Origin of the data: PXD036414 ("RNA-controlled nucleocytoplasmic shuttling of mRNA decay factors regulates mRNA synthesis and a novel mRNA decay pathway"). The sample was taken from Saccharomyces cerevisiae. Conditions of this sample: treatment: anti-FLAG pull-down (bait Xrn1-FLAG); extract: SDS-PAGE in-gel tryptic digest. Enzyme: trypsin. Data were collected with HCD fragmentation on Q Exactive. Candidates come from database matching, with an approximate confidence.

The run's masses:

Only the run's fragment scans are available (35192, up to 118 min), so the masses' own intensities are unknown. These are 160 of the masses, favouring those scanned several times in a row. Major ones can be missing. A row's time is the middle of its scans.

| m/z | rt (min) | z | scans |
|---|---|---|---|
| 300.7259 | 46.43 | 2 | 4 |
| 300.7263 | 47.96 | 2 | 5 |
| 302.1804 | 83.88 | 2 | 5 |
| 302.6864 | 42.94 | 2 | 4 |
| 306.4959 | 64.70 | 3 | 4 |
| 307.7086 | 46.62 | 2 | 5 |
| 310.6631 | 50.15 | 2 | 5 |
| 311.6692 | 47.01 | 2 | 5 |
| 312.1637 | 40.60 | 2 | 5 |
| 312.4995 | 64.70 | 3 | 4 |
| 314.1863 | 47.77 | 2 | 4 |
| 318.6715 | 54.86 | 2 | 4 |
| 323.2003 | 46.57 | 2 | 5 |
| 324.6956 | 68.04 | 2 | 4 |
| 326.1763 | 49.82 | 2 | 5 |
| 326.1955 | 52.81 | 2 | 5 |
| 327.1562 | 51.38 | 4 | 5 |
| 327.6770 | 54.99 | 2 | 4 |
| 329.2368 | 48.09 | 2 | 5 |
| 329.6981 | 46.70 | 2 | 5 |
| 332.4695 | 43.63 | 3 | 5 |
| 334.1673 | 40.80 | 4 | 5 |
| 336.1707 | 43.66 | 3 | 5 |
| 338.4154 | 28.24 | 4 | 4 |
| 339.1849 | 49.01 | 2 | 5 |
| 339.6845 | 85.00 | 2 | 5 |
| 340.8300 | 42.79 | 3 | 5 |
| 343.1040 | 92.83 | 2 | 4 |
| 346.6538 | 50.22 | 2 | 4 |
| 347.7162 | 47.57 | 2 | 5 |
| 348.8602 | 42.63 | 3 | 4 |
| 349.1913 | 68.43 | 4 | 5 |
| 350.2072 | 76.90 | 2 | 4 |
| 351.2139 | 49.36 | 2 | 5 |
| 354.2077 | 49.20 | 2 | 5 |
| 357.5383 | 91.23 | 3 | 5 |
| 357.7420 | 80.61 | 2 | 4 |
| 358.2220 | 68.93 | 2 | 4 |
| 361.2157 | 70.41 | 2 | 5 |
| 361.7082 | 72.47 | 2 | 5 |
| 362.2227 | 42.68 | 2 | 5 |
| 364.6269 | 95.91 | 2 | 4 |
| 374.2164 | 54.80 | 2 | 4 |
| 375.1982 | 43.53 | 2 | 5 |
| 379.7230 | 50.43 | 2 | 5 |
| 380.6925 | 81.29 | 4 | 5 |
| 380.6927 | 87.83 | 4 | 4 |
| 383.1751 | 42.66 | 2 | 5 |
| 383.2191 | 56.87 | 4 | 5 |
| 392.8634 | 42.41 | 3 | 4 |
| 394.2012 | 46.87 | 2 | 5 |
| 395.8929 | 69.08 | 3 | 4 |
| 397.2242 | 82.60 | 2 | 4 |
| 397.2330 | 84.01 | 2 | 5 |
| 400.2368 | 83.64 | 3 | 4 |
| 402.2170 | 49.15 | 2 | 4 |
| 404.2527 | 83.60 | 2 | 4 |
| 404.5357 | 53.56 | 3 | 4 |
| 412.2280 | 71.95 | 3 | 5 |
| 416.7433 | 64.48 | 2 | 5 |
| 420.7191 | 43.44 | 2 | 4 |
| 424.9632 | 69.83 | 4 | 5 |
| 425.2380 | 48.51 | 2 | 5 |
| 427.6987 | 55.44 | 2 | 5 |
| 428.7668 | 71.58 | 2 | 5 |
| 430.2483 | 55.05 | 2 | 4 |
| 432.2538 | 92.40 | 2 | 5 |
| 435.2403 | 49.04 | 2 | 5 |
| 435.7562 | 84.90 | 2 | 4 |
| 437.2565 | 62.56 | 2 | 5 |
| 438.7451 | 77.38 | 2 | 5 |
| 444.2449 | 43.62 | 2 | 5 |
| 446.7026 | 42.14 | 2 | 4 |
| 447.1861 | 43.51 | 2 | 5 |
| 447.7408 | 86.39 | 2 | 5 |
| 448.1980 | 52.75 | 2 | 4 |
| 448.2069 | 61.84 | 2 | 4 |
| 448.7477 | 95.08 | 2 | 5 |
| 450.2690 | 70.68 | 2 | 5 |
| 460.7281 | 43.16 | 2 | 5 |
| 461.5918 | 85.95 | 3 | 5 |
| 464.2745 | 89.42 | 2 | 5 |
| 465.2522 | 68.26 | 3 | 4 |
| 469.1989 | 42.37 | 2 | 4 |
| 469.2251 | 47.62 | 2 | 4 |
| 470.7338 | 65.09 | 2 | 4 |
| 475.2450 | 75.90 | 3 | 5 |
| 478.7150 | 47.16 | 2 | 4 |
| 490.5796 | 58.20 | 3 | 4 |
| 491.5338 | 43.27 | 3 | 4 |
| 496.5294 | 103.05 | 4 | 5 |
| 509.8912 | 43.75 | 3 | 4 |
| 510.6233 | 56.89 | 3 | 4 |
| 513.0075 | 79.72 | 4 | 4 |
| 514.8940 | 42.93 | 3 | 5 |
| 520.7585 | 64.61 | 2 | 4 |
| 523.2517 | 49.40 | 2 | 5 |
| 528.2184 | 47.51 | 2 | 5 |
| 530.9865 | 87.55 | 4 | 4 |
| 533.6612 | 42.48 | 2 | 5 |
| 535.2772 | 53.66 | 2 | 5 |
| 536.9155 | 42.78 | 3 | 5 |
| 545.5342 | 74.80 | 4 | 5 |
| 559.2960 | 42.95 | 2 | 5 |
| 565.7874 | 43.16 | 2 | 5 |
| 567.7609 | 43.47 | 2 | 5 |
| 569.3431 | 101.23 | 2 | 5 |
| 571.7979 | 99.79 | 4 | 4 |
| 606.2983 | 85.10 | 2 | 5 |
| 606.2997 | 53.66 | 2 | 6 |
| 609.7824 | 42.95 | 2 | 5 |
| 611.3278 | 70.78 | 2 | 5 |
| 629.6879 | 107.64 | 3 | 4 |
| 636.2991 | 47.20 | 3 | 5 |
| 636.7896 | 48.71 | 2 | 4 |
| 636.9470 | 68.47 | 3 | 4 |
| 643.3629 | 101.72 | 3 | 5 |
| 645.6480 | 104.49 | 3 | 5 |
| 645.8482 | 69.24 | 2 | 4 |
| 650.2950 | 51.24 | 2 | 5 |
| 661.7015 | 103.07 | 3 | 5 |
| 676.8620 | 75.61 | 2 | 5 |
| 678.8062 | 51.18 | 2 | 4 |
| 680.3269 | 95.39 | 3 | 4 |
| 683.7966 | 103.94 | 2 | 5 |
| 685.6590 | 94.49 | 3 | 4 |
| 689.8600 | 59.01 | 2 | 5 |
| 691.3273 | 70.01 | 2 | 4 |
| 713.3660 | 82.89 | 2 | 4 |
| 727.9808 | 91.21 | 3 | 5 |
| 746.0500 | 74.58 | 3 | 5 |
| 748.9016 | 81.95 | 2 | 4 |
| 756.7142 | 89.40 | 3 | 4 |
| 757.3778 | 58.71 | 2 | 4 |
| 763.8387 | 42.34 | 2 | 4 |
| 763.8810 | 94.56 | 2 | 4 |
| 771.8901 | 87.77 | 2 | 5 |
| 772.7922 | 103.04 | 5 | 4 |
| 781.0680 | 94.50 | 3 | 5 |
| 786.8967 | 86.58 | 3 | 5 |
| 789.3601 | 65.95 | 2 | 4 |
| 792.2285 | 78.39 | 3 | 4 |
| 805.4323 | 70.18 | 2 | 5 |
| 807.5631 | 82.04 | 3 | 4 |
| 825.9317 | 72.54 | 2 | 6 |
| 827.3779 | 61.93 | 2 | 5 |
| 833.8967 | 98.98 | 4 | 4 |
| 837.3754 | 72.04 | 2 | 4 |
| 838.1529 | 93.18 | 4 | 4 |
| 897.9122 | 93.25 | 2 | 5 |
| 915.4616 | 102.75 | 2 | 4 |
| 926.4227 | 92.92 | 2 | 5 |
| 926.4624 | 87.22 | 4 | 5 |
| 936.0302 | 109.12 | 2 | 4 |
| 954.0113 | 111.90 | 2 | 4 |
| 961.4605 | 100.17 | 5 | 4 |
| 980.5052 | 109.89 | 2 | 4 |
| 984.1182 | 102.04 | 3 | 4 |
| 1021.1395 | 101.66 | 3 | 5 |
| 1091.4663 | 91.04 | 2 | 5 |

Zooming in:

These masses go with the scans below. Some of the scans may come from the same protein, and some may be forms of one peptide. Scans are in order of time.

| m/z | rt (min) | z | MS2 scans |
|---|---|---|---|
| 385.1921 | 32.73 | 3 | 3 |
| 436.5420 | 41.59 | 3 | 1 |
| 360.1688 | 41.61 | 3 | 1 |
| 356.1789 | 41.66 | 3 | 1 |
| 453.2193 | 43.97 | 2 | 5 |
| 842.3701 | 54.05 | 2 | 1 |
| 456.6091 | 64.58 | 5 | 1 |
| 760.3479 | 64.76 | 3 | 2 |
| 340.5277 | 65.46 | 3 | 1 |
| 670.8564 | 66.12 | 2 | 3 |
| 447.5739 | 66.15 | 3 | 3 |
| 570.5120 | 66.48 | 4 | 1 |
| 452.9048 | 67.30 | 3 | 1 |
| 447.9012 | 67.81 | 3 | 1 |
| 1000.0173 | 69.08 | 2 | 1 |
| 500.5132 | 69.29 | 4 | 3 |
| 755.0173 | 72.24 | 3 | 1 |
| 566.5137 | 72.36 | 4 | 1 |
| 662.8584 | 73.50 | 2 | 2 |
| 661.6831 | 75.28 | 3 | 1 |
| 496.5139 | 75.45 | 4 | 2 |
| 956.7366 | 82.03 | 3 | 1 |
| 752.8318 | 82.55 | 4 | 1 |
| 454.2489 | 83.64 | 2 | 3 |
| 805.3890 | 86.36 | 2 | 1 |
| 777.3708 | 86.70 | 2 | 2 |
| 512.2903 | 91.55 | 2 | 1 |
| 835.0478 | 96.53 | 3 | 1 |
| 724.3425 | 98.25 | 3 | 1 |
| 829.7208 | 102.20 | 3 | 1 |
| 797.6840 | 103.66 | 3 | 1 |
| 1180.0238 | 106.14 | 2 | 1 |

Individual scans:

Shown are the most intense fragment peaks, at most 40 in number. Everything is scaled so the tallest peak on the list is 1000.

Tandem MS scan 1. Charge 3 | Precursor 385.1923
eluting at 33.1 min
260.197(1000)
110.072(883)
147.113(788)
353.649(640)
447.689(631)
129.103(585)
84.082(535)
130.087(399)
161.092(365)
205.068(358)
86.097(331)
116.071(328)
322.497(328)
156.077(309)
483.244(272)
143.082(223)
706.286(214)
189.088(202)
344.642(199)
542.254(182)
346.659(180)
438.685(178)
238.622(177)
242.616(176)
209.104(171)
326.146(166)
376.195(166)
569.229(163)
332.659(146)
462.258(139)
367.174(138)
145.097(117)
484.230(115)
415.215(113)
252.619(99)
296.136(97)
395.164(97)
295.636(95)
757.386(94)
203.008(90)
First choice: STHATGHSDIK
Posterior probability: 99%
Identified fragments: 84.08 imm(K-NH3), 86.10 imm(L/I), 110.07 imm(H), 129.10 y1-H2O, 130.09 y1-NH3, 147.11 y1, 161.09 a2, 189.09 b2, 209.10 internal HA, 260.20 y2, 296.14 internal TGH, 322.50 y9³⁺, 326.15 b3, 346.66 b7²⁺, 367.17 internal HATG, 438.69 b9-H2O²⁺, 447.69 b9²⁺, 462.26 y4, 483.24 y9²⁺, 757.39 y7

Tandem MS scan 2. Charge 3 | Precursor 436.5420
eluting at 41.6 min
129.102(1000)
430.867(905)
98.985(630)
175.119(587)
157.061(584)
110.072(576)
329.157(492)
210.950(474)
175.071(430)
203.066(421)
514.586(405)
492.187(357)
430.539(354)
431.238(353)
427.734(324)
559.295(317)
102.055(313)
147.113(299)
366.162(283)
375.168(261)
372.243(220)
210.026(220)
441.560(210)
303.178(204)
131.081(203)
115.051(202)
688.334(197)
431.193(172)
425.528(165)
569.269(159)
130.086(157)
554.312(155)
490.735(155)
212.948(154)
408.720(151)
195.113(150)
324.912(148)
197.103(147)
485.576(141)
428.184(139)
First choice: GRDM(diox)KEQQQR
Posterior probability: 90%
Identified fragments: 102.06 imm(E), 175.12 y1, 197.10 b2-NH3, 303.18 y2, 329.16 b3, 366.16 b6-H2O²⁺, 375.17 b6²⁺, 408.72 y6²⁺, 430.54 precursor-H2O³⁺, 430.87 precursor-NH3³⁺, 431.24 y3, 492.19 b4, 559.30 y4, 688.33 y5

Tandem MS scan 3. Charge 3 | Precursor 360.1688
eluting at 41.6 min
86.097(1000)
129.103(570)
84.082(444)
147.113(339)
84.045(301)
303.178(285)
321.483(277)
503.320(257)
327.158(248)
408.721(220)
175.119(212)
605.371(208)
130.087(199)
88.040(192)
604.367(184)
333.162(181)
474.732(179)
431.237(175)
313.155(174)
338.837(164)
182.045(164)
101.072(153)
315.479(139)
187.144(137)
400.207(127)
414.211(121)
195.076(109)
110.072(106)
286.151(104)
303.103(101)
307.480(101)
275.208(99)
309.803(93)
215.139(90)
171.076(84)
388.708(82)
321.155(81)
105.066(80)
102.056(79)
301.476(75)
Compared with scan 2, this peptide measures about 229.12 Da lighter. Shared peaks include scan 2's y1, y2, y3 and y6²⁺.
First choice: DM(ox)KEQQQR
Posterior probability: 98%
Identified fragments: 84.05 imm(E-H2O), 84.08 imm(K-NH3), 88.04 a1, 101.07 imm(Q), 102.06 imm(E), 175.12 y1, 286.15 y2-NH3, 303.18 y2, 338.84 precursor-CH4SO³⁺, 400.21 y6-NH3²⁺, 408.72 y6²⁺, 414.21 y3-NH3, 431.24 y3

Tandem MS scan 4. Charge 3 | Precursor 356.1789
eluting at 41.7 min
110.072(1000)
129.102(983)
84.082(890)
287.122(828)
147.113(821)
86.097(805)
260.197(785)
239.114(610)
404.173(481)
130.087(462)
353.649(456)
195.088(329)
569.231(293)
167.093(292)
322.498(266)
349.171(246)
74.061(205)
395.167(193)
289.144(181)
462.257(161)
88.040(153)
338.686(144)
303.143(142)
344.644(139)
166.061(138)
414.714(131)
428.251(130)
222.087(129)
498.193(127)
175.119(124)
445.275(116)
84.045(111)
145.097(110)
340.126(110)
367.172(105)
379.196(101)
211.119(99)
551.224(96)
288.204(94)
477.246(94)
Compared with scan 1, this peptide measures about 87.04 Da lighter. Shared peaks include that scan's y1, y2, y4 and y9³⁺. Moved by the same mass, divided by the ion's charge: scan 1's b7²⁺ to 303.14 (b6²⁺ here), b9²⁺ to 404.17 (b8²⁺ here).
First choice: THATGHSDIK
Posterior probability: 90%
Identified fragments: 74.06 y1²⁺, 84.08 imm(K-NH3), 86.10 imm(L/I), 88.04 imm(D), 110.07 imm(H), 129.10 y1-H2O, 130.09 y1-NH3, 147.11 y1, 167.09 internal GH-CO, 195.09 internal GH, 211.12 a2, 239.11 b2, 260.20 y2, 303.14 b6²⁺, 322.50 y9³⁺, 340.13 internal HSD, 367.17 internal HATG, 379.20 y7²⁺, 395.17 b8-H2O²⁺, 404.17 b8²⁺, 414.71 y8²⁺, 462.26 y4

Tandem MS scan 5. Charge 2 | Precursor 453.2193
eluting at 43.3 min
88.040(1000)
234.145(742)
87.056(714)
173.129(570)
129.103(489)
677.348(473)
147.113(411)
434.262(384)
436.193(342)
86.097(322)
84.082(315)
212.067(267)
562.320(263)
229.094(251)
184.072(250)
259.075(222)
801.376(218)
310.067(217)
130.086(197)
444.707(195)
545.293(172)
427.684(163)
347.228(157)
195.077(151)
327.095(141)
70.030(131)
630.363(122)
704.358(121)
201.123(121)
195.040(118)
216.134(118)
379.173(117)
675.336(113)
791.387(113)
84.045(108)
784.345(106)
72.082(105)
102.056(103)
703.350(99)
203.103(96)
First choice: NNDQSLSK
Posterior probability: 99%
Identified fragments: 84.05 imm(Q-NH3), 84.08 imm(K-NH3), 86.10 imm(L/I), 87.06 a1, 88.04 imm(D), 129.10 y1-H2O, 130.09 y1-NH3, 147.11 y1, 173.13 internal SL-CO, 201.12 internal SL, 212.07 b2-NH3, 216.13 y2-H2O, 229.09 b2, 234.15 y2, 327.10 b3-NH3, 347.23 y3, 434.26 y4, 444.71 precursor-NH3²⁺, 545.29 y5-NH3, 562.32 y5, 677.35 y6, 791.39 y7

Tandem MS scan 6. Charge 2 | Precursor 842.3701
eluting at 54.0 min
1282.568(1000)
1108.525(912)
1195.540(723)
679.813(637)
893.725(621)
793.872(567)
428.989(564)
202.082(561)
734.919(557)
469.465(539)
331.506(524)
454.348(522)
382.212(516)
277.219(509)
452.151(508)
First choice: NSEASSTDNSLENSTK
Posterior probability: 90%
Identified fragments: 202.08 b2, 1108.53 y10, 1195.54 y11, 1282.57 y12

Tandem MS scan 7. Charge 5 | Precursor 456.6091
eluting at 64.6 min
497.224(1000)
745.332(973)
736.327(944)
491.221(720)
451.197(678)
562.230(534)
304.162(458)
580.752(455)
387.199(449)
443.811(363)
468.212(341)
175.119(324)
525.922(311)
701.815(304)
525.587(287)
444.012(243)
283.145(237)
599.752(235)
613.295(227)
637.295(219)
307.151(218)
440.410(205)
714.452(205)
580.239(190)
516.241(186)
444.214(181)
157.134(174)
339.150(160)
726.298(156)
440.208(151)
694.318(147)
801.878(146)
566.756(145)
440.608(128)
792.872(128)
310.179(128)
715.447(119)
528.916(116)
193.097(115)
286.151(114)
First choice: YKDESDREHLESLPEM(ox)ER
Posterior probability: 90%
Identified fragments: 175.12 y1, 286.15 y2-H2O, 304.16 y2, 307.15 y5-CH4SO²⁺, 339.15 y5²⁺, 387.20 y3-CH4SO, 443.81 precursor-CH4SO⁵⁺, 444.01 precursor-CH4SO⁵⁺ iso1, 444.21 precursor-CH4SO⁵⁺ iso2, 451.20 y3, 468.21 b11³⁺, 497.22 b12³⁺, 516.24 y4-CH4SO, 562.23 y4-H2O, 580.24 y4, 580.75 b9²⁺, 613.30 y5-CH4SO, 637.30 b10²⁺, 701.82 b11²⁺, 736.33 b12-H2O²⁺, 745.33 b12²⁺, 792.87 b13-H2O²⁺, 801.88 b13²⁺

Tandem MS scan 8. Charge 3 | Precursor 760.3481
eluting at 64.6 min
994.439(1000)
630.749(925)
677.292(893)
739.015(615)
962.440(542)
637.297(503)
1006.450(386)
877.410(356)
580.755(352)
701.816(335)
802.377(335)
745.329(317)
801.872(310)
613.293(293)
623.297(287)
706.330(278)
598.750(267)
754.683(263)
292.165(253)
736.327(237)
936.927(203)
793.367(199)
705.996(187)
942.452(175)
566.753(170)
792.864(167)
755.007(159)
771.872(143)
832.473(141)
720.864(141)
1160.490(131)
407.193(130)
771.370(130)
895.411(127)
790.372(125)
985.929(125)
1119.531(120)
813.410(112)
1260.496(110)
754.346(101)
Same neutral mass as scan 7, in a different charge state and at about the same time. Shared peaks include that scan's b9²⁺, b10²⁺, b11²⁺, b12²⁺ and b13²⁺.
First choice: YKDESDREHLESLPEM(ox)ER
Posterior probability: 90%
Identified fragments: 292.17 b2, 407.19 b3, 580.76 b9²⁺, 613.29 y5-CH4SO, 637.30 b10²⁺, 677.29 y5, 701.82 b11²⁺, 706.00 y17³⁺, 706.33 y17³⁺ iso1, 736.33 b12-H2O²⁺, 739.02 precursor-CH4SO³⁺, 745.33 b12²⁺, 754.35 precursor-H2O³⁺, 754.68 precursor-NH3³⁺, 771.37 y12²⁺, 771.87 y12²⁺ iso1, 790.37 y6, 792.86 b13-H2O²⁺, 793.37 b13-NH3²⁺, 801.87 b13²⁺, 802.38 b13²⁺ iso1, 813.41 y7-CH4SO, 877.41 y7, 936.93 y15²⁺, 942.45 y8-CH4SO, 962.44 y16-CH4SO²⁺, 985.93 y16-NH3²⁺, 994.44 y16²⁺, 1006.45 y8, 1119.53 y9, 1160.49 b9

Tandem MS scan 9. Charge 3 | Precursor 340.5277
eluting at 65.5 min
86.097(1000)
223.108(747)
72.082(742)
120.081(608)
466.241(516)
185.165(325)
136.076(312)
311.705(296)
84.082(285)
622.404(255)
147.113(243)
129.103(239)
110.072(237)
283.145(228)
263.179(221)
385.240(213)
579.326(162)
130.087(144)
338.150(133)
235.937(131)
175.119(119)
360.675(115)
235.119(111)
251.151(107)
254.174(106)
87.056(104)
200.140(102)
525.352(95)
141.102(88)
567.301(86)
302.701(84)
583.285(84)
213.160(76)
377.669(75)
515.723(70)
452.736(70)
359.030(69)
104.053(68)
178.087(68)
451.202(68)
First choice: SYFPHLKK
Posterior probability: 99%
Identified fragments: 84.08 imm(K-NH3), 86.10 imm(L/I), 110.07 imm(H), 120.08 imm(F), 129.10 y1-H2O, 130.09 y1-NH3, 136.08 imm(Y), 147.11 y1, 223.11 a2, 235.12 internal PH, 251.15 internal HL, 263.18 y4²⁺, 311.71 y5²⁺, 385.24 y6²⁺, 525.35 y4, 622.40 y5

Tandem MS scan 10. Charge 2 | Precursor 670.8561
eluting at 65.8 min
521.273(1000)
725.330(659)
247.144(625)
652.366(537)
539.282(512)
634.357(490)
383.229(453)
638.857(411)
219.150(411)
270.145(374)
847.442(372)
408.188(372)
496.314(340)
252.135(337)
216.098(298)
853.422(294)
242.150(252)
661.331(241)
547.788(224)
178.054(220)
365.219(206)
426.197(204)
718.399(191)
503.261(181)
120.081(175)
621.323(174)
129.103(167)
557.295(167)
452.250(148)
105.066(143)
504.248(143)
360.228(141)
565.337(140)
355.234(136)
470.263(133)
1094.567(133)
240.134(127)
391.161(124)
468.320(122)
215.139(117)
First choice: VFLQKPYNM(ox)GK
Posterior probability: 99%
Identified fragments: 120.08 imm(F), 129.10 y1-H2O, 219.15 a2, 247.14 b2, 360.23 b3, 503.26 internal KPYN, 547.79 y9²⁺, 621.32 y10²⁺, 638.86 precursor-CH4SO²⁺, 661.33 y6-CH4SO, 725.33 y6, 853.42 y7, 1094.57 y9

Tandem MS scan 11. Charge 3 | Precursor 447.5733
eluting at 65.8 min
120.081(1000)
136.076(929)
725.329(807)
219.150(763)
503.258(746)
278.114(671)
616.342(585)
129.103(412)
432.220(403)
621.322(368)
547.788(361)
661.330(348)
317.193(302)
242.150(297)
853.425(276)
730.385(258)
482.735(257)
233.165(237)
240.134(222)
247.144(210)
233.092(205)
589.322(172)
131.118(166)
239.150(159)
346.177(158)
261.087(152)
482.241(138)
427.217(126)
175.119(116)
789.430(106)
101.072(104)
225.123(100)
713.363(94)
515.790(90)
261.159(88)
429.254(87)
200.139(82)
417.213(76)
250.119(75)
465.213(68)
The same neutral mass as scan 10, at another charge and at about the same time. Shared peaks include scan 10's b2, y6, y7, y9²⁺ and y10²⁺.
First choice: VFLQKPYNM(ox)GK
Posterior probability: 99%
Identified fragments: 101.07 imm(Q), 120.08 imm(F), 129.10 y1-H2O, 136.08 imm(Y), 219.15 a2, 233.17 internal FL-CO, 242.15 internal LQ, 247.14 b2, 250.12 internal YN-CO, 261.16 internal FL, 278.11 internal YN, 427.22 y7²⁺, 465.21 y4, 482.74 y8-NH3²⁺, 515.79 y9-CH4SO²⁺, 547.79 y9²⁺, 589.32 y10-CH4SO²⁺, 621.32 y10²⁺, 661.33 y6-CH4SO, 725.33 y6, 789.43 y7-CH4SO, 853.43 y7

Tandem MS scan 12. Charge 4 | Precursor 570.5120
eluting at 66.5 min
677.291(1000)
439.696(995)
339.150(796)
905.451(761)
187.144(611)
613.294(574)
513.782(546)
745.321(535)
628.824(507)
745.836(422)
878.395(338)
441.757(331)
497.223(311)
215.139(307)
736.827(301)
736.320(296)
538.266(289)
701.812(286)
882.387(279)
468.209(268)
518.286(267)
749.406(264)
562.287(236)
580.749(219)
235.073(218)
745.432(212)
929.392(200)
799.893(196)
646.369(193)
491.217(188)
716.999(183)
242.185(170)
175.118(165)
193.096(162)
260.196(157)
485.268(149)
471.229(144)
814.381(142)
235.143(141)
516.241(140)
The same neutral mass as scan 8, at another charge, but 2 min later. Shared peaks include scan 8's b9²⁺, b11²⁺, b12²⁺ and y5.
First choice: YKDESDREHLESLPEM(ox)ER
Posterior probability: 90%
Identified fragments: 175.12 y1, 339.15 y5²⁺, 468.21 b11³⁺, 497.22 b12³⁺, 516.24 y4-CH4SO, 580.75 b9²⁺, 613.29 y5-CH4SO, 677.29 y5, 701.81 b11²⁺, 736.32 b12-H2O²⁺, 736.83 b12-NH3²⁺, 745.32 b12²⁺

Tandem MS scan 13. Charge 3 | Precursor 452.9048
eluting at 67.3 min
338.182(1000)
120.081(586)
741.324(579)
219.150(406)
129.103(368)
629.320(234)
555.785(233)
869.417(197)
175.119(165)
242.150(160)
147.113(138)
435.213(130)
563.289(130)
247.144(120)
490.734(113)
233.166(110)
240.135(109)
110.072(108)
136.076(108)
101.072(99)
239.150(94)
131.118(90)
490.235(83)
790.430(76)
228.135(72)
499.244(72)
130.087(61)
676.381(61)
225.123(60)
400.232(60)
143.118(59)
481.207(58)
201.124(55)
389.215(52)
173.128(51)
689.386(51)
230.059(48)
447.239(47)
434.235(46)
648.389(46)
Compared with scan 11, this peptide measures about 15.99 Da heavier. Shared peaks include scan 11's b2. Moved by the same mass, divided by the ion's charge: that scan's y4 to 481.21, y6 to 741.32, y7 to 869.42, y7²⁺ to 435.21, y9²⁺ to 555.79.
First choice: VFLQKPYNM(diox)GK
Posterior probability: 85%
Runners-up: anything else, 15%
Identified fragments: 101.07 imm(Q), 120.08 imm(F), 129.10 y1-H2O, 130.09 y1-NH3, 136.08 imm(Y), 147.11 y1, 219.15 a2, 242.15 internal LQ, 247.14 b2, 389.22 internal FLQ, 435.21 y7²⁺, 481.21 y4, 490.73 y8-NH3²⁺, 499.24 y8²⁺, 555.79 y9²⁺, 629.32 y10²⁺, 741.32 y6, 869.42 y7

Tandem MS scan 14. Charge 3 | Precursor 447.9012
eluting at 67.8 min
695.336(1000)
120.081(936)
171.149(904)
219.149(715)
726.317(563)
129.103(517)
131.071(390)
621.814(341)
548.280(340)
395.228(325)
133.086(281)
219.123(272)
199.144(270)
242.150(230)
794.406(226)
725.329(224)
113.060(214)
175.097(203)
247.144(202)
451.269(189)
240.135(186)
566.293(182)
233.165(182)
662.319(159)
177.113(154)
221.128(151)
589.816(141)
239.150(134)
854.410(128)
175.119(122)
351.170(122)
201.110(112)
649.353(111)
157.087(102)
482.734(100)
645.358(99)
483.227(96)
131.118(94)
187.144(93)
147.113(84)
Compared with scan 11, this peptide measures about 0.98 Da heavier. Shared peaks include scan 11's b2. Shifted by that mass, divided by the ion's charge: scan 11's y6 to 726.32, y7 to 854.41, y9²⁺ to 548.28, y10²⁺ to 621.81.
First choice: VFLQKPYN(deam)M(ox)GK
Posterior probability: 98%
Identified fragments: 120.08 imm(F), 129.10 y1-H2O, 147.11 y1, 219.15 a2, 247.14 b2, 351.17 y3, 483.23 y8-NH3²⁺, 548.28 y9²⁺, 589.82 y10-CH4SO²⁺, 621.81 y10²⁺, 662.32 y6-CH4SO, 726.32 y6, 854.41 y7

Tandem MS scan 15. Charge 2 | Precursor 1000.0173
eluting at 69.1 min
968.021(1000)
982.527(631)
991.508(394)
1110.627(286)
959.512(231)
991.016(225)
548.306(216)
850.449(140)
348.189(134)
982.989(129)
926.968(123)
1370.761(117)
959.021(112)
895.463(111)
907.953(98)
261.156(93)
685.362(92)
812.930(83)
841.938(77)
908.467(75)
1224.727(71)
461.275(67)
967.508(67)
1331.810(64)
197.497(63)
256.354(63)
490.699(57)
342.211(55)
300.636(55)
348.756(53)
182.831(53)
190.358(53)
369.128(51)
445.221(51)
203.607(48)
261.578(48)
First choice: ALDNSQM(ox)IKPSLHSLSNK
Posterior probability: 99%
Identified fragments: 261.16 y2, 348.19 y3, 461.28 y4, 548.31 y5, 685.36 y6, 841.94 y15-NH3²⁺, 850.45 y15²⁺, 907.95 y16²⁺, 926.97 b17²⁺, 968.02 precursor-CH4SO²⁺, 982.53 y9, 991.02 precursor-H2O²⁺, 991.51 precursor-NH3²⁺, 1110.63 y10, 1370.76 y12

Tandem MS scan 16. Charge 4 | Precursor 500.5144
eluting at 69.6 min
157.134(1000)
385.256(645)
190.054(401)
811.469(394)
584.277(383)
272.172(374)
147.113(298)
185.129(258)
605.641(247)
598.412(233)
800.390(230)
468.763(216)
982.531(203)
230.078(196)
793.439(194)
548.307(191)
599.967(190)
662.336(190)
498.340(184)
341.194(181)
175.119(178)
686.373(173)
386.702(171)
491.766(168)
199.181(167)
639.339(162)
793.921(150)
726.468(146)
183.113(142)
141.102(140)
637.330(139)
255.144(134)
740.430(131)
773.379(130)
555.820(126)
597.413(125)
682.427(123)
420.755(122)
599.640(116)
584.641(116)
First choice: ALDNSQM(ox)IKPSLHSLSNK
Posterior probability: 90%
Identified fragments: 147.11 y1, 157.13 a2, 185.13 b2, 491.77 y9²⁺, 548.31 y5, 555.82 y10²⁺, 605.64 y16³⁺, 982.53 y9

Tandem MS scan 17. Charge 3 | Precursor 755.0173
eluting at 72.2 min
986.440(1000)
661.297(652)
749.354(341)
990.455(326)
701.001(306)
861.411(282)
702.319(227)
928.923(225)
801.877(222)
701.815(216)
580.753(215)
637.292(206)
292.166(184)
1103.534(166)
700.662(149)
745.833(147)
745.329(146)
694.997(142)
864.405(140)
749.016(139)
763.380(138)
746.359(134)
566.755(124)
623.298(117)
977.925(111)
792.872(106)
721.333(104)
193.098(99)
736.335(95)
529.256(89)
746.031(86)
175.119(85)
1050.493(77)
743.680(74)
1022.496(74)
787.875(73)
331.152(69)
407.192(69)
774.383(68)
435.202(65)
Compared with scan 7, this peptide measures about 15.98 Da lighter. Recurring here: that scan's b9²⁺, b10²⁺, b11²⁺, b12²⁺, b13²⁺ and y1. Shifted by that mass, divided by the ion's charge: scan 7's y5²⁺ to 331.15.
First choice: YKDESDREHLESLPEMER
Posterior probability: 99%
Identified fragments: 175.12 y1, 292.17 b2, 331.15 y5²⁺, 407.19 b3, 435.20 y3, 580.75 b9²⁺, 637.29 b10²⁺, 661.30 y5, 700.66 y17³⁺, 701.00 y17³⁺ iso1, 701.82 b11²⁺, 702.32 b11²⁺ iso1, 745.33 b12²⁺, 745.83 b12²⁺ iso1, 749.02 precursor-H2O³⁺, 749.35 precursor-H2O³⁺ iso1, 763.38 y12²⁺, 774.38 y6, 792.87 b13-H2O²⁺, 801.88 b13²⁺, 861.41 y7, 864.41 y14²⁺, 928.92 y15²⁺, 977.93 y16-NH3²⁺, 986.44 y16²⁺, 990.46 y8, 1050.49 y17²⁺, 1103.53 y9

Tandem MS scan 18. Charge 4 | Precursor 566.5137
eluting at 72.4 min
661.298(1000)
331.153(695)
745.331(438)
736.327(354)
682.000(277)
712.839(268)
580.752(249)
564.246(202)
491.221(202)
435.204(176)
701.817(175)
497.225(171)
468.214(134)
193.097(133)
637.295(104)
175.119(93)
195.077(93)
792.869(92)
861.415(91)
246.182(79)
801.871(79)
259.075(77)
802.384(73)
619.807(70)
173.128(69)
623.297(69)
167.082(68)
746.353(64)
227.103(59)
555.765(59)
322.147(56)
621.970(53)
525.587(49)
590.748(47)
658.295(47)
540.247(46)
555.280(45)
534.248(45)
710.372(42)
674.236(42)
The same neutral mass as scan 17, in a different charge state and at about the same time. The peaks in common include scan 17's b11²⁺, b12²⁺, b13²⁺, y1, y3, y5, y5²⁺ and y7.
First choice: YKDESDREHLESLPEMER
Posterior probability: 90%
Identified fragments: 175.12 y1, 227.10 internal PE, 322.15 y5-H2O²⁺, 331.15 y5²⁺, 435.20 y3, 468.21 b11³⁺, 497.23 b12³⁺, 564.25 y4, 580.75 b9²⁺, 637.30 b10²⁺, 661.30 y5, 701.82 b11²⁺, 736.33 b12-H2O²⁺, 745.33 b12²⁺, 792.87 b13-H2O²⁺, 801.87 b13²⁺, 861.42 y7

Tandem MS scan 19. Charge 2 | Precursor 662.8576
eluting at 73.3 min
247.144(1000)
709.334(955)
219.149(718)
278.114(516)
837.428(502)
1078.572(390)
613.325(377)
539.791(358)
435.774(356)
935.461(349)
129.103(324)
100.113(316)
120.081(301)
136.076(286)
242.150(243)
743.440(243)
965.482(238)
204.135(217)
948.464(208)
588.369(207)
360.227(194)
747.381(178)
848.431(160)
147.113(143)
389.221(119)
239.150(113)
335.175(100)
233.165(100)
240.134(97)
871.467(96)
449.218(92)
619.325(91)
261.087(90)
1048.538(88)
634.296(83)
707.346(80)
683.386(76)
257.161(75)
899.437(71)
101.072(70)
Against scan 10, the neutral mass is about 16.00 Da lighter. Shared peaks include that scan's b2 and b3. Shifted by that mass, divided by the ion's charge: scan 10's y6 to 709.33, y7 to 837.43, y9 to 1078.57, y9²⁺ to 539.79, y10²⁺ to 613.33.
First choice: VFLQKPYNMGK
Posterior probability: 99%
Identified fragments: 101.07 imm(Q), 120.08 imm(F), 129.10 y1-H2O, 136.08 imm(Y), 147.11 y1, 204.14 y2, 219.15 a2, 242.15 internal LQ, 247.14 b2, 257.16 internal QK, 335.18 y3, 360.23 b3, 389.22 internal FLQ, 449.22 y4, 539.79 y9²⁺, 613.33 y10²⁺, 709.33 y6, 837.43 y7, 948.46 y8-NH3, 965.48 y8, 1078.57 y9
Probable co-eluting peptide: YNISTGASIM(ox)PR [z=2] - 278.11 b2, 619.33 y5, 747.38 y7, 848.43 y8, 935.46 y9

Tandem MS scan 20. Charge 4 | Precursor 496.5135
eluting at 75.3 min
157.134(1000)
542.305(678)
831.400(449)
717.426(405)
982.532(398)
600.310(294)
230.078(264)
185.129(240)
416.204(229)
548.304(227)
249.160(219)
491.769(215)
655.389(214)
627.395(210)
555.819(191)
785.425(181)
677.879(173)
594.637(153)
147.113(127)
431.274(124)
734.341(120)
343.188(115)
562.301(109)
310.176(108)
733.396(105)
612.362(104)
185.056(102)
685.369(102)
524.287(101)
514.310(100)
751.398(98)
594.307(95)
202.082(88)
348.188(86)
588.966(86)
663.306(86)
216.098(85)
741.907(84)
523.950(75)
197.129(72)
Relative to scan 15, the neutral mass is about 16.00 Da lighter. Recurring here: scan 15's y3, y5, y6 and y9.
First choice: ALDNSQMIKPSLHSLSNK
Posterior probability: 99%
Identified fragments: 147.11 y1, 157.13 a2, 185.13 b2, 202.08 internal NS, 216.10 internal SQ, 230.08 internal DN, 343.19 y6²⁺, 348.19 y3, 491.77 y9²⁺, 523.95 y14³⁺, 524.29 y14³⁺ iso1, 548.30 y5, 555.82 y10²⁺, 600.31 y16³⁺, 612.36 y11²⁺, 677.88 y12²⁺, 685.37 y6, 733.40 y13-NH3²⁺, 741.91 y13²⁺, 785.43 y14²⁺, 982.53 y9

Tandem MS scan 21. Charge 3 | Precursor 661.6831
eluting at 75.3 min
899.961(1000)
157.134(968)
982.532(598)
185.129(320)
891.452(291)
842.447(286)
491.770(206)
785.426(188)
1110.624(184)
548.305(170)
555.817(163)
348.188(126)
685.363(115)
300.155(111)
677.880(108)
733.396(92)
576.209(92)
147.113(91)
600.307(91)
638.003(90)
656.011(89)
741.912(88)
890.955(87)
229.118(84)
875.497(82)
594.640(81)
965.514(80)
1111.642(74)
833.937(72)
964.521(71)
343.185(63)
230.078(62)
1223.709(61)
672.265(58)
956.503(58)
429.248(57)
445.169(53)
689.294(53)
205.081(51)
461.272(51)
Same neutral mass as scan 20, in a different charge state and at about the same time. Recurring here: scan 20's y6²⁺, y9, y9²⁺, y10²⁺, y12²⁺, y13²⁺, y14²⁺ and y16³⁺.
First choice: ALDNSQMIKPSLHSLSNK
Posterior probability: 99%
Identified fragments: 147.11 y1, 157.13 a2, 185.13 b2, 229.12 internal LD, 230.08 internal DN, 300.16 b3, 343.19 y6²⁺, 348.19 y3, 445.17 internal DNSQ, 461.27 y4, 491.77 y9²⁺, 548.31 y5, 555.82 y10²⁺, 600.31 y16³⁺, 638.00 y17³⁺, 656.01 precursor-NH3³⁺, 677.88 y12²⁺, 685.36 y6, 733.40 y13-NH3²⁺, 741.91 y13²⁺, 785.43 y14²⁺, 833.94 y15-NH3²⁺, 842.45 y15²⁺, 890.96 y16-H2O²⁺, 891.45 y16-NH3²⁺, 899.96 y16²⁺, 956.50 y17²⁺, 964.52 y9-H2O, 965.51 y9-NH3, 982.53 y9, 1110.62 y10, 1223.71 y11

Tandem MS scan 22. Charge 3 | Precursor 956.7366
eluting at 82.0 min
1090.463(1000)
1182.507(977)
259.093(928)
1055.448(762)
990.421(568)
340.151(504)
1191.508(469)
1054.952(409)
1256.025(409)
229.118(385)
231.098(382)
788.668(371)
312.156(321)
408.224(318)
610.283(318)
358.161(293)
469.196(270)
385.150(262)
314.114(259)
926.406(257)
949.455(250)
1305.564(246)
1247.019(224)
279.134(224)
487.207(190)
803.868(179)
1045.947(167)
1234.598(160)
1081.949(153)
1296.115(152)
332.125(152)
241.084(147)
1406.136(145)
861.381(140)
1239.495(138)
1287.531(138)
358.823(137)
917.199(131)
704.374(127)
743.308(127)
First choice: EEVEW(ox)AEEEDEQDREPEISDFNK
Posterior probability: 90%
Identified fragments: 229.12 internal EV, 231.10 a2, 241.08 b2-H2O, 259.09 b2, 314.11 internal EW(ox)-H2O, 332.13 internal EW(ox), 340.15 b3-H2O, 358.16 b3, 408.22 y3, 469.20 b4-H2O, 487.21 b4, 610.28 y5, 803.87 y13²⁺, 861.38 y14²⁺, 949.46 y8, 990.42 y16²⁺, 1045.95 y17-H2O²⁺, 1054.95 y17²⁺, 1055.45 y17²⁺ iso1, 1081.95 y18-NH3²⁺, 1090.46 y18²⁺, 1182.51 y19-H2O²⁺, 1191.51 y19²⁺, 1234.60 y10, 1247.02 y20-H2O²⁺, 1256.03 y20²⁺, 1305.56 y21²⁺

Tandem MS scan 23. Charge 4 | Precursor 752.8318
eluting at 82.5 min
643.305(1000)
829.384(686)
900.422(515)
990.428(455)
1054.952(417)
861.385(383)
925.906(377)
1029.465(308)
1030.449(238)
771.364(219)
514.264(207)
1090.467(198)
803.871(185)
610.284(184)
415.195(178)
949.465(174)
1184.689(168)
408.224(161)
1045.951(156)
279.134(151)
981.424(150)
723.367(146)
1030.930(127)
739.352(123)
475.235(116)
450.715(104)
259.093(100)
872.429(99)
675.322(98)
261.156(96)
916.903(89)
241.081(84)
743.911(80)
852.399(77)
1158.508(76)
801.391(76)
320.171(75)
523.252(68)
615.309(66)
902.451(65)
Against scan 22, the neutral mass is about 140.11 Da heavier. Recurring here: that scan's y3, y5, y8, y13²⁺, y14²⁺, y16²⁺, y17²⁺ and y18²⁺.
First choice: REEVEWAEEEDEQDREPEISDFNK
Posterior probability: 99%
Identified fragments: 241.08 internal EE-H2O, 259.09 internal EE, 261.16 y2, 408.22 y3, 415.20 b3, 450.72 b7²⁺, 475.24 y8²⁺, 514.26 b4, 523.25 y4, 610.28 y5, 615.31 a5, 643.31 b5, 675.32 y11²⁺, 723.37 y6, 739.35 y12²⁺, 801.39 a6, 803.87 y13²⁺, 829.38 b6, 861.39 y14²⁺, 872.43 a7, 900.42 b7, 916.90 y15-H2O²⁺, 925.91 y15²⁺, 949.47 y8, 981.42 y16-H2O²⁺, 990.43 y16²⁺, 1029.47 b8, 1045.95 y17-H2O²⁺, 1054.95 y17²⁺, 1090.47 y18²⁺, 1158.51 b9

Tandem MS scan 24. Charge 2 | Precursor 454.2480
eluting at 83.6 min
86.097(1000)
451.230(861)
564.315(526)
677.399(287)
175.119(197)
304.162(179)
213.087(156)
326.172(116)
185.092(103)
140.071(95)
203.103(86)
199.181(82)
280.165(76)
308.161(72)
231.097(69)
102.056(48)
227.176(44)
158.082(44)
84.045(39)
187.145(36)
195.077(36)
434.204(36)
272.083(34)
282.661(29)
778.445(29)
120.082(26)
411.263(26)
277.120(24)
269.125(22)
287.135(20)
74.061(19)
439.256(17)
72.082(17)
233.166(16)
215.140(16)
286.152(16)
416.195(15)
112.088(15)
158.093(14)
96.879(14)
First choice: ETLLFER
Posterior probability: 99%
Identified fragments: 74.06 imm(T), 84.05 imm(E-H2O), 86.10 imm(L/I), 102.06 a1, 112.09 imm(R-NH3), 120.08 imm(F), 158.09 y1-NH3, 175.12 y1, 187.15 internal TL-CO, 199.18 internal LL-CO, 203.10 a2, 213.09 b2-H2O, 215.14 internal TL, 227.18 internal LL, 231.10 b2, 277.12 internal FE, 282.66 y4²⁺, 286.15 y2-H2O, 287.14 y2-NH3, 304.16 y2, 326.17 b3-H2O, 434.20 y3-NH3, 439.26 b4-H2O, 451.23 y3, 564.32 y4, 677.40 y5, 778.45 y6

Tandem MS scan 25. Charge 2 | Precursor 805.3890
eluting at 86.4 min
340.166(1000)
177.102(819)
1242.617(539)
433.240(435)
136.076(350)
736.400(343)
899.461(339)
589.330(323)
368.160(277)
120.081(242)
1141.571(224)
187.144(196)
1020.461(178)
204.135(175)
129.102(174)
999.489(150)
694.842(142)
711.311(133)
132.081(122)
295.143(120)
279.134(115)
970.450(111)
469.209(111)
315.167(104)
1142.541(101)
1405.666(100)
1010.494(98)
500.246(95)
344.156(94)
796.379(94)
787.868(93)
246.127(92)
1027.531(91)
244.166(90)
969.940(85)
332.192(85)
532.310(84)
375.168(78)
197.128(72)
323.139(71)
First choice: (cam)-FYTNQYFGVTQGK
Posterior probability: 85%
Runners-up: anything else, 15%
Identified fragments: 120.08 imm(F), 129.10 y1-H2O, 136.08 imm(Y), 177.10 a1, 204.14 y2, 315.17 y3-NH3, 332.19 y3, 340.17 a2, 344.16 internal TNQ, 368.16 b2, 433.24 y4, 469.21 b3, 532.31 y5, 589.33 y6, 711.31 b5, 736.40 y7, 796.38 precursor-H2O²⁺, 899.46 y8, 1010.49 y9-NH3, 1027.53 y9, 1141.57 y10, 1242.62 y11, 1405.67 y12

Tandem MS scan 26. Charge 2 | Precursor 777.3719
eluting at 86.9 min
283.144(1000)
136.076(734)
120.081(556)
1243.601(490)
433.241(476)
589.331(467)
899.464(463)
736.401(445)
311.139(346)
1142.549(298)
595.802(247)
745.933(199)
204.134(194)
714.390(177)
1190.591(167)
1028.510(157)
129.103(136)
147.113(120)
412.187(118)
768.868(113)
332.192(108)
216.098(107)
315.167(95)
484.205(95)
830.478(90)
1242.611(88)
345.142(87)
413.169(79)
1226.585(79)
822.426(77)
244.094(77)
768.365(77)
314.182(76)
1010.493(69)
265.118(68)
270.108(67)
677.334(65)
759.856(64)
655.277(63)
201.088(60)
Against scan 25, the neutral mass is about 56.03 Da lighter. The peaks in common include scan 25's y2, y3, y4, y6, y7 and y8. Shifted by that mass: scan 25's b5 to 655.28.
First choice: FYTNQ(deam)YFGVTQGK
Posterior probability: 95%
Identified fragments: 120.08 imm(F), 129.10 y1-H2O, 136.08 imm(Y), 147.11 y1, 204.13 y2, 216.10 internal TN, 244.09 internal NQ(deam), 265.12 internal YT, 283.14 a2, 311.14 b2, 314.18 y3-H2O, 315.17 y3-NH3, 332.19 y3, 345.14 internal TNQ(deam), 412.19 b3, 433.24 y4, 589.33 y6, 655.28 b5, 736.40 y7, 768.37 precursor-H2O²⁺, 768.87 precursor-H2O²⁺ iso1, 899.46 y8, 1010.49 y9-H2O, 1028.51 y9, 1142.55 y10, 1243.60 y11

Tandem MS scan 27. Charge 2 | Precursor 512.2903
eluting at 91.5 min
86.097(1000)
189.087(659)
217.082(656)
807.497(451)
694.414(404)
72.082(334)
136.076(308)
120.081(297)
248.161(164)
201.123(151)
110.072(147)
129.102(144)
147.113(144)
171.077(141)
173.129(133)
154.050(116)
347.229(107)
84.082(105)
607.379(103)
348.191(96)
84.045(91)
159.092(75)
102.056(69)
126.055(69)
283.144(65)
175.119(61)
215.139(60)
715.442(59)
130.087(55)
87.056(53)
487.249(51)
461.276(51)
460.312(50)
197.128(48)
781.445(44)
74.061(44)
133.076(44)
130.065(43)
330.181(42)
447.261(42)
First choice: SELSFLVTK
Posterior probability: 99%
Identified fragments: 72.08 imm(V), 74.06 imm(T), 84.05 imm(E-H2O), 84.08 imm(K-NH3), 86.10 imm(L/I), 102.06 imm(E), 120.08 imm(F), 129.10 y1-H2O, 130.09 y1-NH3, 147.11 y1, 173.13 internal LS-CO, 189.09 a2, 201.12 internal LS, 217.08 b2, 248.16 y2, 330.18 internal LSF-H2O, 347.23 y3, 348.19 internal LSF, 447.26 internal SFLV, 460.31 y4, 461.28 internal LSFL, 607.38 y5, 694.41 y6, 807.50 y7

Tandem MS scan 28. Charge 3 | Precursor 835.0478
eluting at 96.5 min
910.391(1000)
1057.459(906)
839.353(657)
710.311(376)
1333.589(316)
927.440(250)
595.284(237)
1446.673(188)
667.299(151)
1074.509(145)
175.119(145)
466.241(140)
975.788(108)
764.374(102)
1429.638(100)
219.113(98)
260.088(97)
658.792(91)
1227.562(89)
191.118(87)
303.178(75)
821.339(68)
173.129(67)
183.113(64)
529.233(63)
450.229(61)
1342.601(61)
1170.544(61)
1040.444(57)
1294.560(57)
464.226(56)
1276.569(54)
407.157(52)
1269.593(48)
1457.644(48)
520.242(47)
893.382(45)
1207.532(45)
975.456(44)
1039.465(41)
First choice: KVFQM(ox)NYFSDGLFAEDEYQR
Posterior probability: 99%
Identified fragments: 175.12 y1, 191.12 internal FA-CO, 219.11 internal FA, 260.09 internal SDG, 303.18 y2, 407.16 internal FSDG, 464.23 b7²⁺, 466.24 y3, 529.23 y8²⁺, 595.28 y4, 667.30 b11²⁺, 710.31 y5, 764.37 b6, 821.34 y6-H2O, 839.35 y6, 910.39 y7, 927.44 b7, 1057.46 y8, 1074.51 b8, 1170.54 y9, 1227.56 y10, 1269.59 b11-CH4SO, 1276.57 b10, 1333.59 b11, 1342.60 y11, 1446.67 b12

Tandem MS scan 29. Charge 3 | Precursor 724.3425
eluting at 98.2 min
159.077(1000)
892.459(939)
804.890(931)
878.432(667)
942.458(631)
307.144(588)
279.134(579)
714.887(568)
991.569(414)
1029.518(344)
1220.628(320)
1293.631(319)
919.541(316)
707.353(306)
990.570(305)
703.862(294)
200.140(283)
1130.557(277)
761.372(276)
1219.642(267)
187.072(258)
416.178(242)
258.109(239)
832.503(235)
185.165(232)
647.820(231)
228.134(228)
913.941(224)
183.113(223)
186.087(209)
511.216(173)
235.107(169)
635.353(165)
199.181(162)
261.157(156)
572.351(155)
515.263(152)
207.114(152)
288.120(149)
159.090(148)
First choice: SAEGAFSDIYTHPELFVC(cam)K
Posterior probability: 99%
Identified fragments: 159.08 b2, 187.07 internal EG, 207.11 internal FS-CO, 235.11 internal FS, 258.11 internal AEG, 288.12 b3, 307.14 y2, 416.18 b5, 515.26 y8²⁺, 703.86 y11²⁺, 761.37 y12²⁺, 804.89 y13²⁺, 878.43 y14²⁺, 892.46 y7, 913.94 y15²⁺, 942.46 y16²⁺, 1029.52 y8, 1130.56 y9, 1293.63 y10

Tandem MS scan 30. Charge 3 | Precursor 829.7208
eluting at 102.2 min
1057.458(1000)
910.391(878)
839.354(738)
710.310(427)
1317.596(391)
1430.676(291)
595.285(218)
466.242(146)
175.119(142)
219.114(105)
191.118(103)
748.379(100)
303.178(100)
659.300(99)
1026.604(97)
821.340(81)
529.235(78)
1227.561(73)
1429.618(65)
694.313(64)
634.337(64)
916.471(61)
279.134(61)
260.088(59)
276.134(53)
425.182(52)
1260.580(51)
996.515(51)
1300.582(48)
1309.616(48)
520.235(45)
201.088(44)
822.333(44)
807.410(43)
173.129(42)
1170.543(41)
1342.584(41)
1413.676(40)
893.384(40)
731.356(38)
Compared with scan 28, the neutral mass is about 15.98 Da lighter. Recurring here: scan 28's y5, y6, y7, y8, y8²⁺, y9, y10 and y11. Moved by the same mass, divided by the ion's charge: scan 28's b6 to 748.38, b10 to 1260.58, b11 to 1317.60, b11²⁺ to 659.30, b12 to 1430.68.
First choice: KVFQMNYFSDGLFAEDEYQR
Posterior probability: 90%
Identified fragments: 175.12 y1, 191.12 internal FA-CO, 201.09 internal AE, 219.11 internal FA, 260.09 internal SDG, 276.13 internal FQ, 303.18 y2, 425.18 internal NYF, 466.24 y3, 520.24 y8-H2O²⁺, 529.24 y8²⁺, 595.29 y4, 634.34 b5, 659.30 b11²⁺, 710.31 y5, 731.36 b6-NH3, 748.38 b6, 821.34 y6-H2O, 822.33 y6-NH3, 839.35 y6, 910.39 y7, 1057.46 y8, 1170.54 y9, 1227.56 y10, 1260.58 b10, 1300.58 b11-NH3, 1317.60 b11, 1342.58 y11, 1429.62 y12, 1430.68 b12

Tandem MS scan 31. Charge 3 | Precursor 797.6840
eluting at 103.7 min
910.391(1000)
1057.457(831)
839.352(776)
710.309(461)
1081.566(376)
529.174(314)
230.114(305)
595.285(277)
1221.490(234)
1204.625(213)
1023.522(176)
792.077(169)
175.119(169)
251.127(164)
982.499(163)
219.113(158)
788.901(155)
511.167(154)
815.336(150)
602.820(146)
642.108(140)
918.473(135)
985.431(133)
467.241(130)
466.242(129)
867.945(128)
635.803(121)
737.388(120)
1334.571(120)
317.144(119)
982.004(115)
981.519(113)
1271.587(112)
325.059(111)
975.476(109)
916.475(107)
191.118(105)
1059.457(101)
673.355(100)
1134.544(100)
Relative to scan 30, the neutral mass is about 96.11 Da lighter. Recurring here: scan 30's y1, y3, y4, y5, y6, y7 and y8. Moved by the same mass: that scan's b11 to 1221.49 (b10 here), b12 to 1334.57 (b11 here).
First choice: VFQM(diox)NYFSDGLFAEDEYQR
Posterior probability: 85%
Runners-up: anything else, 15%
Identified fragments: 175.12 y1, 191.12 internal FA-CO, 219.11 internal FA, 466.24 y3, 595.29 y4, 710.31 y5, 815.34 b6, 839.35 y6, 910.39 y7, 1057.46 y8, 1221.49 b10, 1334.57 b11

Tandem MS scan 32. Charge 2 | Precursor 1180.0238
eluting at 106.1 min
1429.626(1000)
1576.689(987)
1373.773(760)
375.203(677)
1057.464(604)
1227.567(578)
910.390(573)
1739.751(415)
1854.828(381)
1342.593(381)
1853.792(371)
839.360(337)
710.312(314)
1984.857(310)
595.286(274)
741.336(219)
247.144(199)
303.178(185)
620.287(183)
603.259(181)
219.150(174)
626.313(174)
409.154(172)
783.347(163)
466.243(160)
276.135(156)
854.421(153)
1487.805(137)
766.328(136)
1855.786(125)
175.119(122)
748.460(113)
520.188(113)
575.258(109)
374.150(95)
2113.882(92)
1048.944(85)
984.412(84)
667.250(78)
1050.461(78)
Compared with scan 31, this peptide measures about 32.00 Da lighter. The peaks in common include scan 31's y1, y3, y4, y5, y6, y7 and y8. Moved by the same mass: scan 31's b6 to 783.35.
First choice: VFQMNYFSDGLFAEDEYQR
Posterior probability: 99%
Identified fragments: 175.12 y1, 219.15 a2, 247.14 b2, 276.14 internal FQ, 303.18 y2, 374.15 internal QMN, 375.20 b3, 409.15 internal MNY, 466.24 y3, 595.29 y4, 603.26 b5-NH3, 620.29 b5, 710.31 y5, 766.33 b6-NH3, 783.35 b6, 839.36 y6, 910.39 y7, 984.41 y16-NH3²⁺, 1057.46 y8, 1227.57 y10, 1342.59 y11, 1429.63 y12, 1576.69 y13, 1739.75 y14, 1853.79 y15, 1984.86 y16

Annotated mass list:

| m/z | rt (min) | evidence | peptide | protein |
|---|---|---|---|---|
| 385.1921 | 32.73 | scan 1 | STHATGHSDIK | RTF1 |
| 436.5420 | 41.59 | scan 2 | GRDM(diox)KEQQQR | RTF1 |
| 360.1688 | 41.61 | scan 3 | DM(ox)KEQQQR | RTF1 |
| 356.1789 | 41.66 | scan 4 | THATGHSDIK | RTF1 |
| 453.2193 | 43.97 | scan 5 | NNDQSLSK | RTF1 |
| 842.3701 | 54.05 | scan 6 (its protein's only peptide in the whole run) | NSEASSTDNSLENSTK | YKL075C (rests on one peptide) |
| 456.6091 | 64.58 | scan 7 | YKDESDREHLESLPEM(ox)ER | RTF1 |
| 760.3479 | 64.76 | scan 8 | YKDESDREHLESLPEM(ox)ER | RTF1 |
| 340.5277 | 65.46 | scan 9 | SYFPHLKK | HEK2 |
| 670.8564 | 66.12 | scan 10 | VFLQKPYNM(ox)GK | RTF1 |
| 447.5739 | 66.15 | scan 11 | VFLQKPYNM(ox)GK | RTF1 |
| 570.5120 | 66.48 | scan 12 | YKDESDREHLESLPEM(ox)ER | RTF1 |
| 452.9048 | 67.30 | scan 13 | VFLQKPYNM(diox)GK | RTF1 |
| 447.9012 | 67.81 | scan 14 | VFLQKPYN(deam)M(ox)GK | RTF1 |
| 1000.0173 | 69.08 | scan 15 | ALDNSQM(ox)IKPSLHSLSNK | RTF1 |
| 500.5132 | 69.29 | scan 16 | ALDNSQM(ox)IKPSLHSLSNK | RTF1 |
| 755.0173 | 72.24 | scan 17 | YKDESDREHLESLPEMER | RTF1 |
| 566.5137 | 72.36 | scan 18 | YKDESDREHLESLPEMER | RTF1 |
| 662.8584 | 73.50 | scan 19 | VFLQKPYNMGK | RTF1 |
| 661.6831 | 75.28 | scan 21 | ALDNSQMIKPSLHSLSNK | RTF1 |
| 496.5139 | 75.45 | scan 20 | ALDNSQMIKPSLHSLSNK | RTF1 |
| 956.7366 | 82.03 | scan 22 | EEVEW(ox)AEEEDEQDREPEISDFNK | RTF1 |
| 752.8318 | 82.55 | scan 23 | REEVEWAEEEDEQDREPEISDFNK | RTF1 |
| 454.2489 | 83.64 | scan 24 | ETLLFER | RTF1 |
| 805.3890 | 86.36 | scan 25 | (cam)-FYTNQYFGVTQGK | RTF1 |
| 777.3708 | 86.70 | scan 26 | FYTNQ(deam)YFGVTQGK | RTF1 |
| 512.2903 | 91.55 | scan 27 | SELSFLVTK | RIX1 |
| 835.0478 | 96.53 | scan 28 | KVFQM(ox)NYFSDGLFAEDEYQR | RTF1 |
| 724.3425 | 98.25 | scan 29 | SAEGAFSDIYTHPELFVC(cam)K | RIX1 |
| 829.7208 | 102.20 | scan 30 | KVFQMNYFSDGLFAEDEYQR | RTF1 |
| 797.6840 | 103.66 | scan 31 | VFQM(diox)NYFSDGLFAEDEYQR | RTF1 |
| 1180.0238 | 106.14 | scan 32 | VFQMNYFSDGLFAEDEYQR | RTF1 |

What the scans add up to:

- Scans 1, 2, 3, 4, 5, 7, 8, 10, 11, 12, 13, 14, 15, 16, 17, 18, 19, 20, 21, 22, 23, 24, 25, 26, 28, 30, 31 and 32: 14 peptides of RNA polymerase-associated protein RTF1 (RTF1, P53064). These scans cover residues 34-41, 86-110, 127-136, 152-162, 223-246, 295-318, 321-340 and 344-361 of its 558 residues.
- Scans 27 and 29: 2 peptides of Pre-rRNA-processing protein RIX1 (RIX1, P38883). These scans cover residues 43-51 and 499-517 of its 763 residues.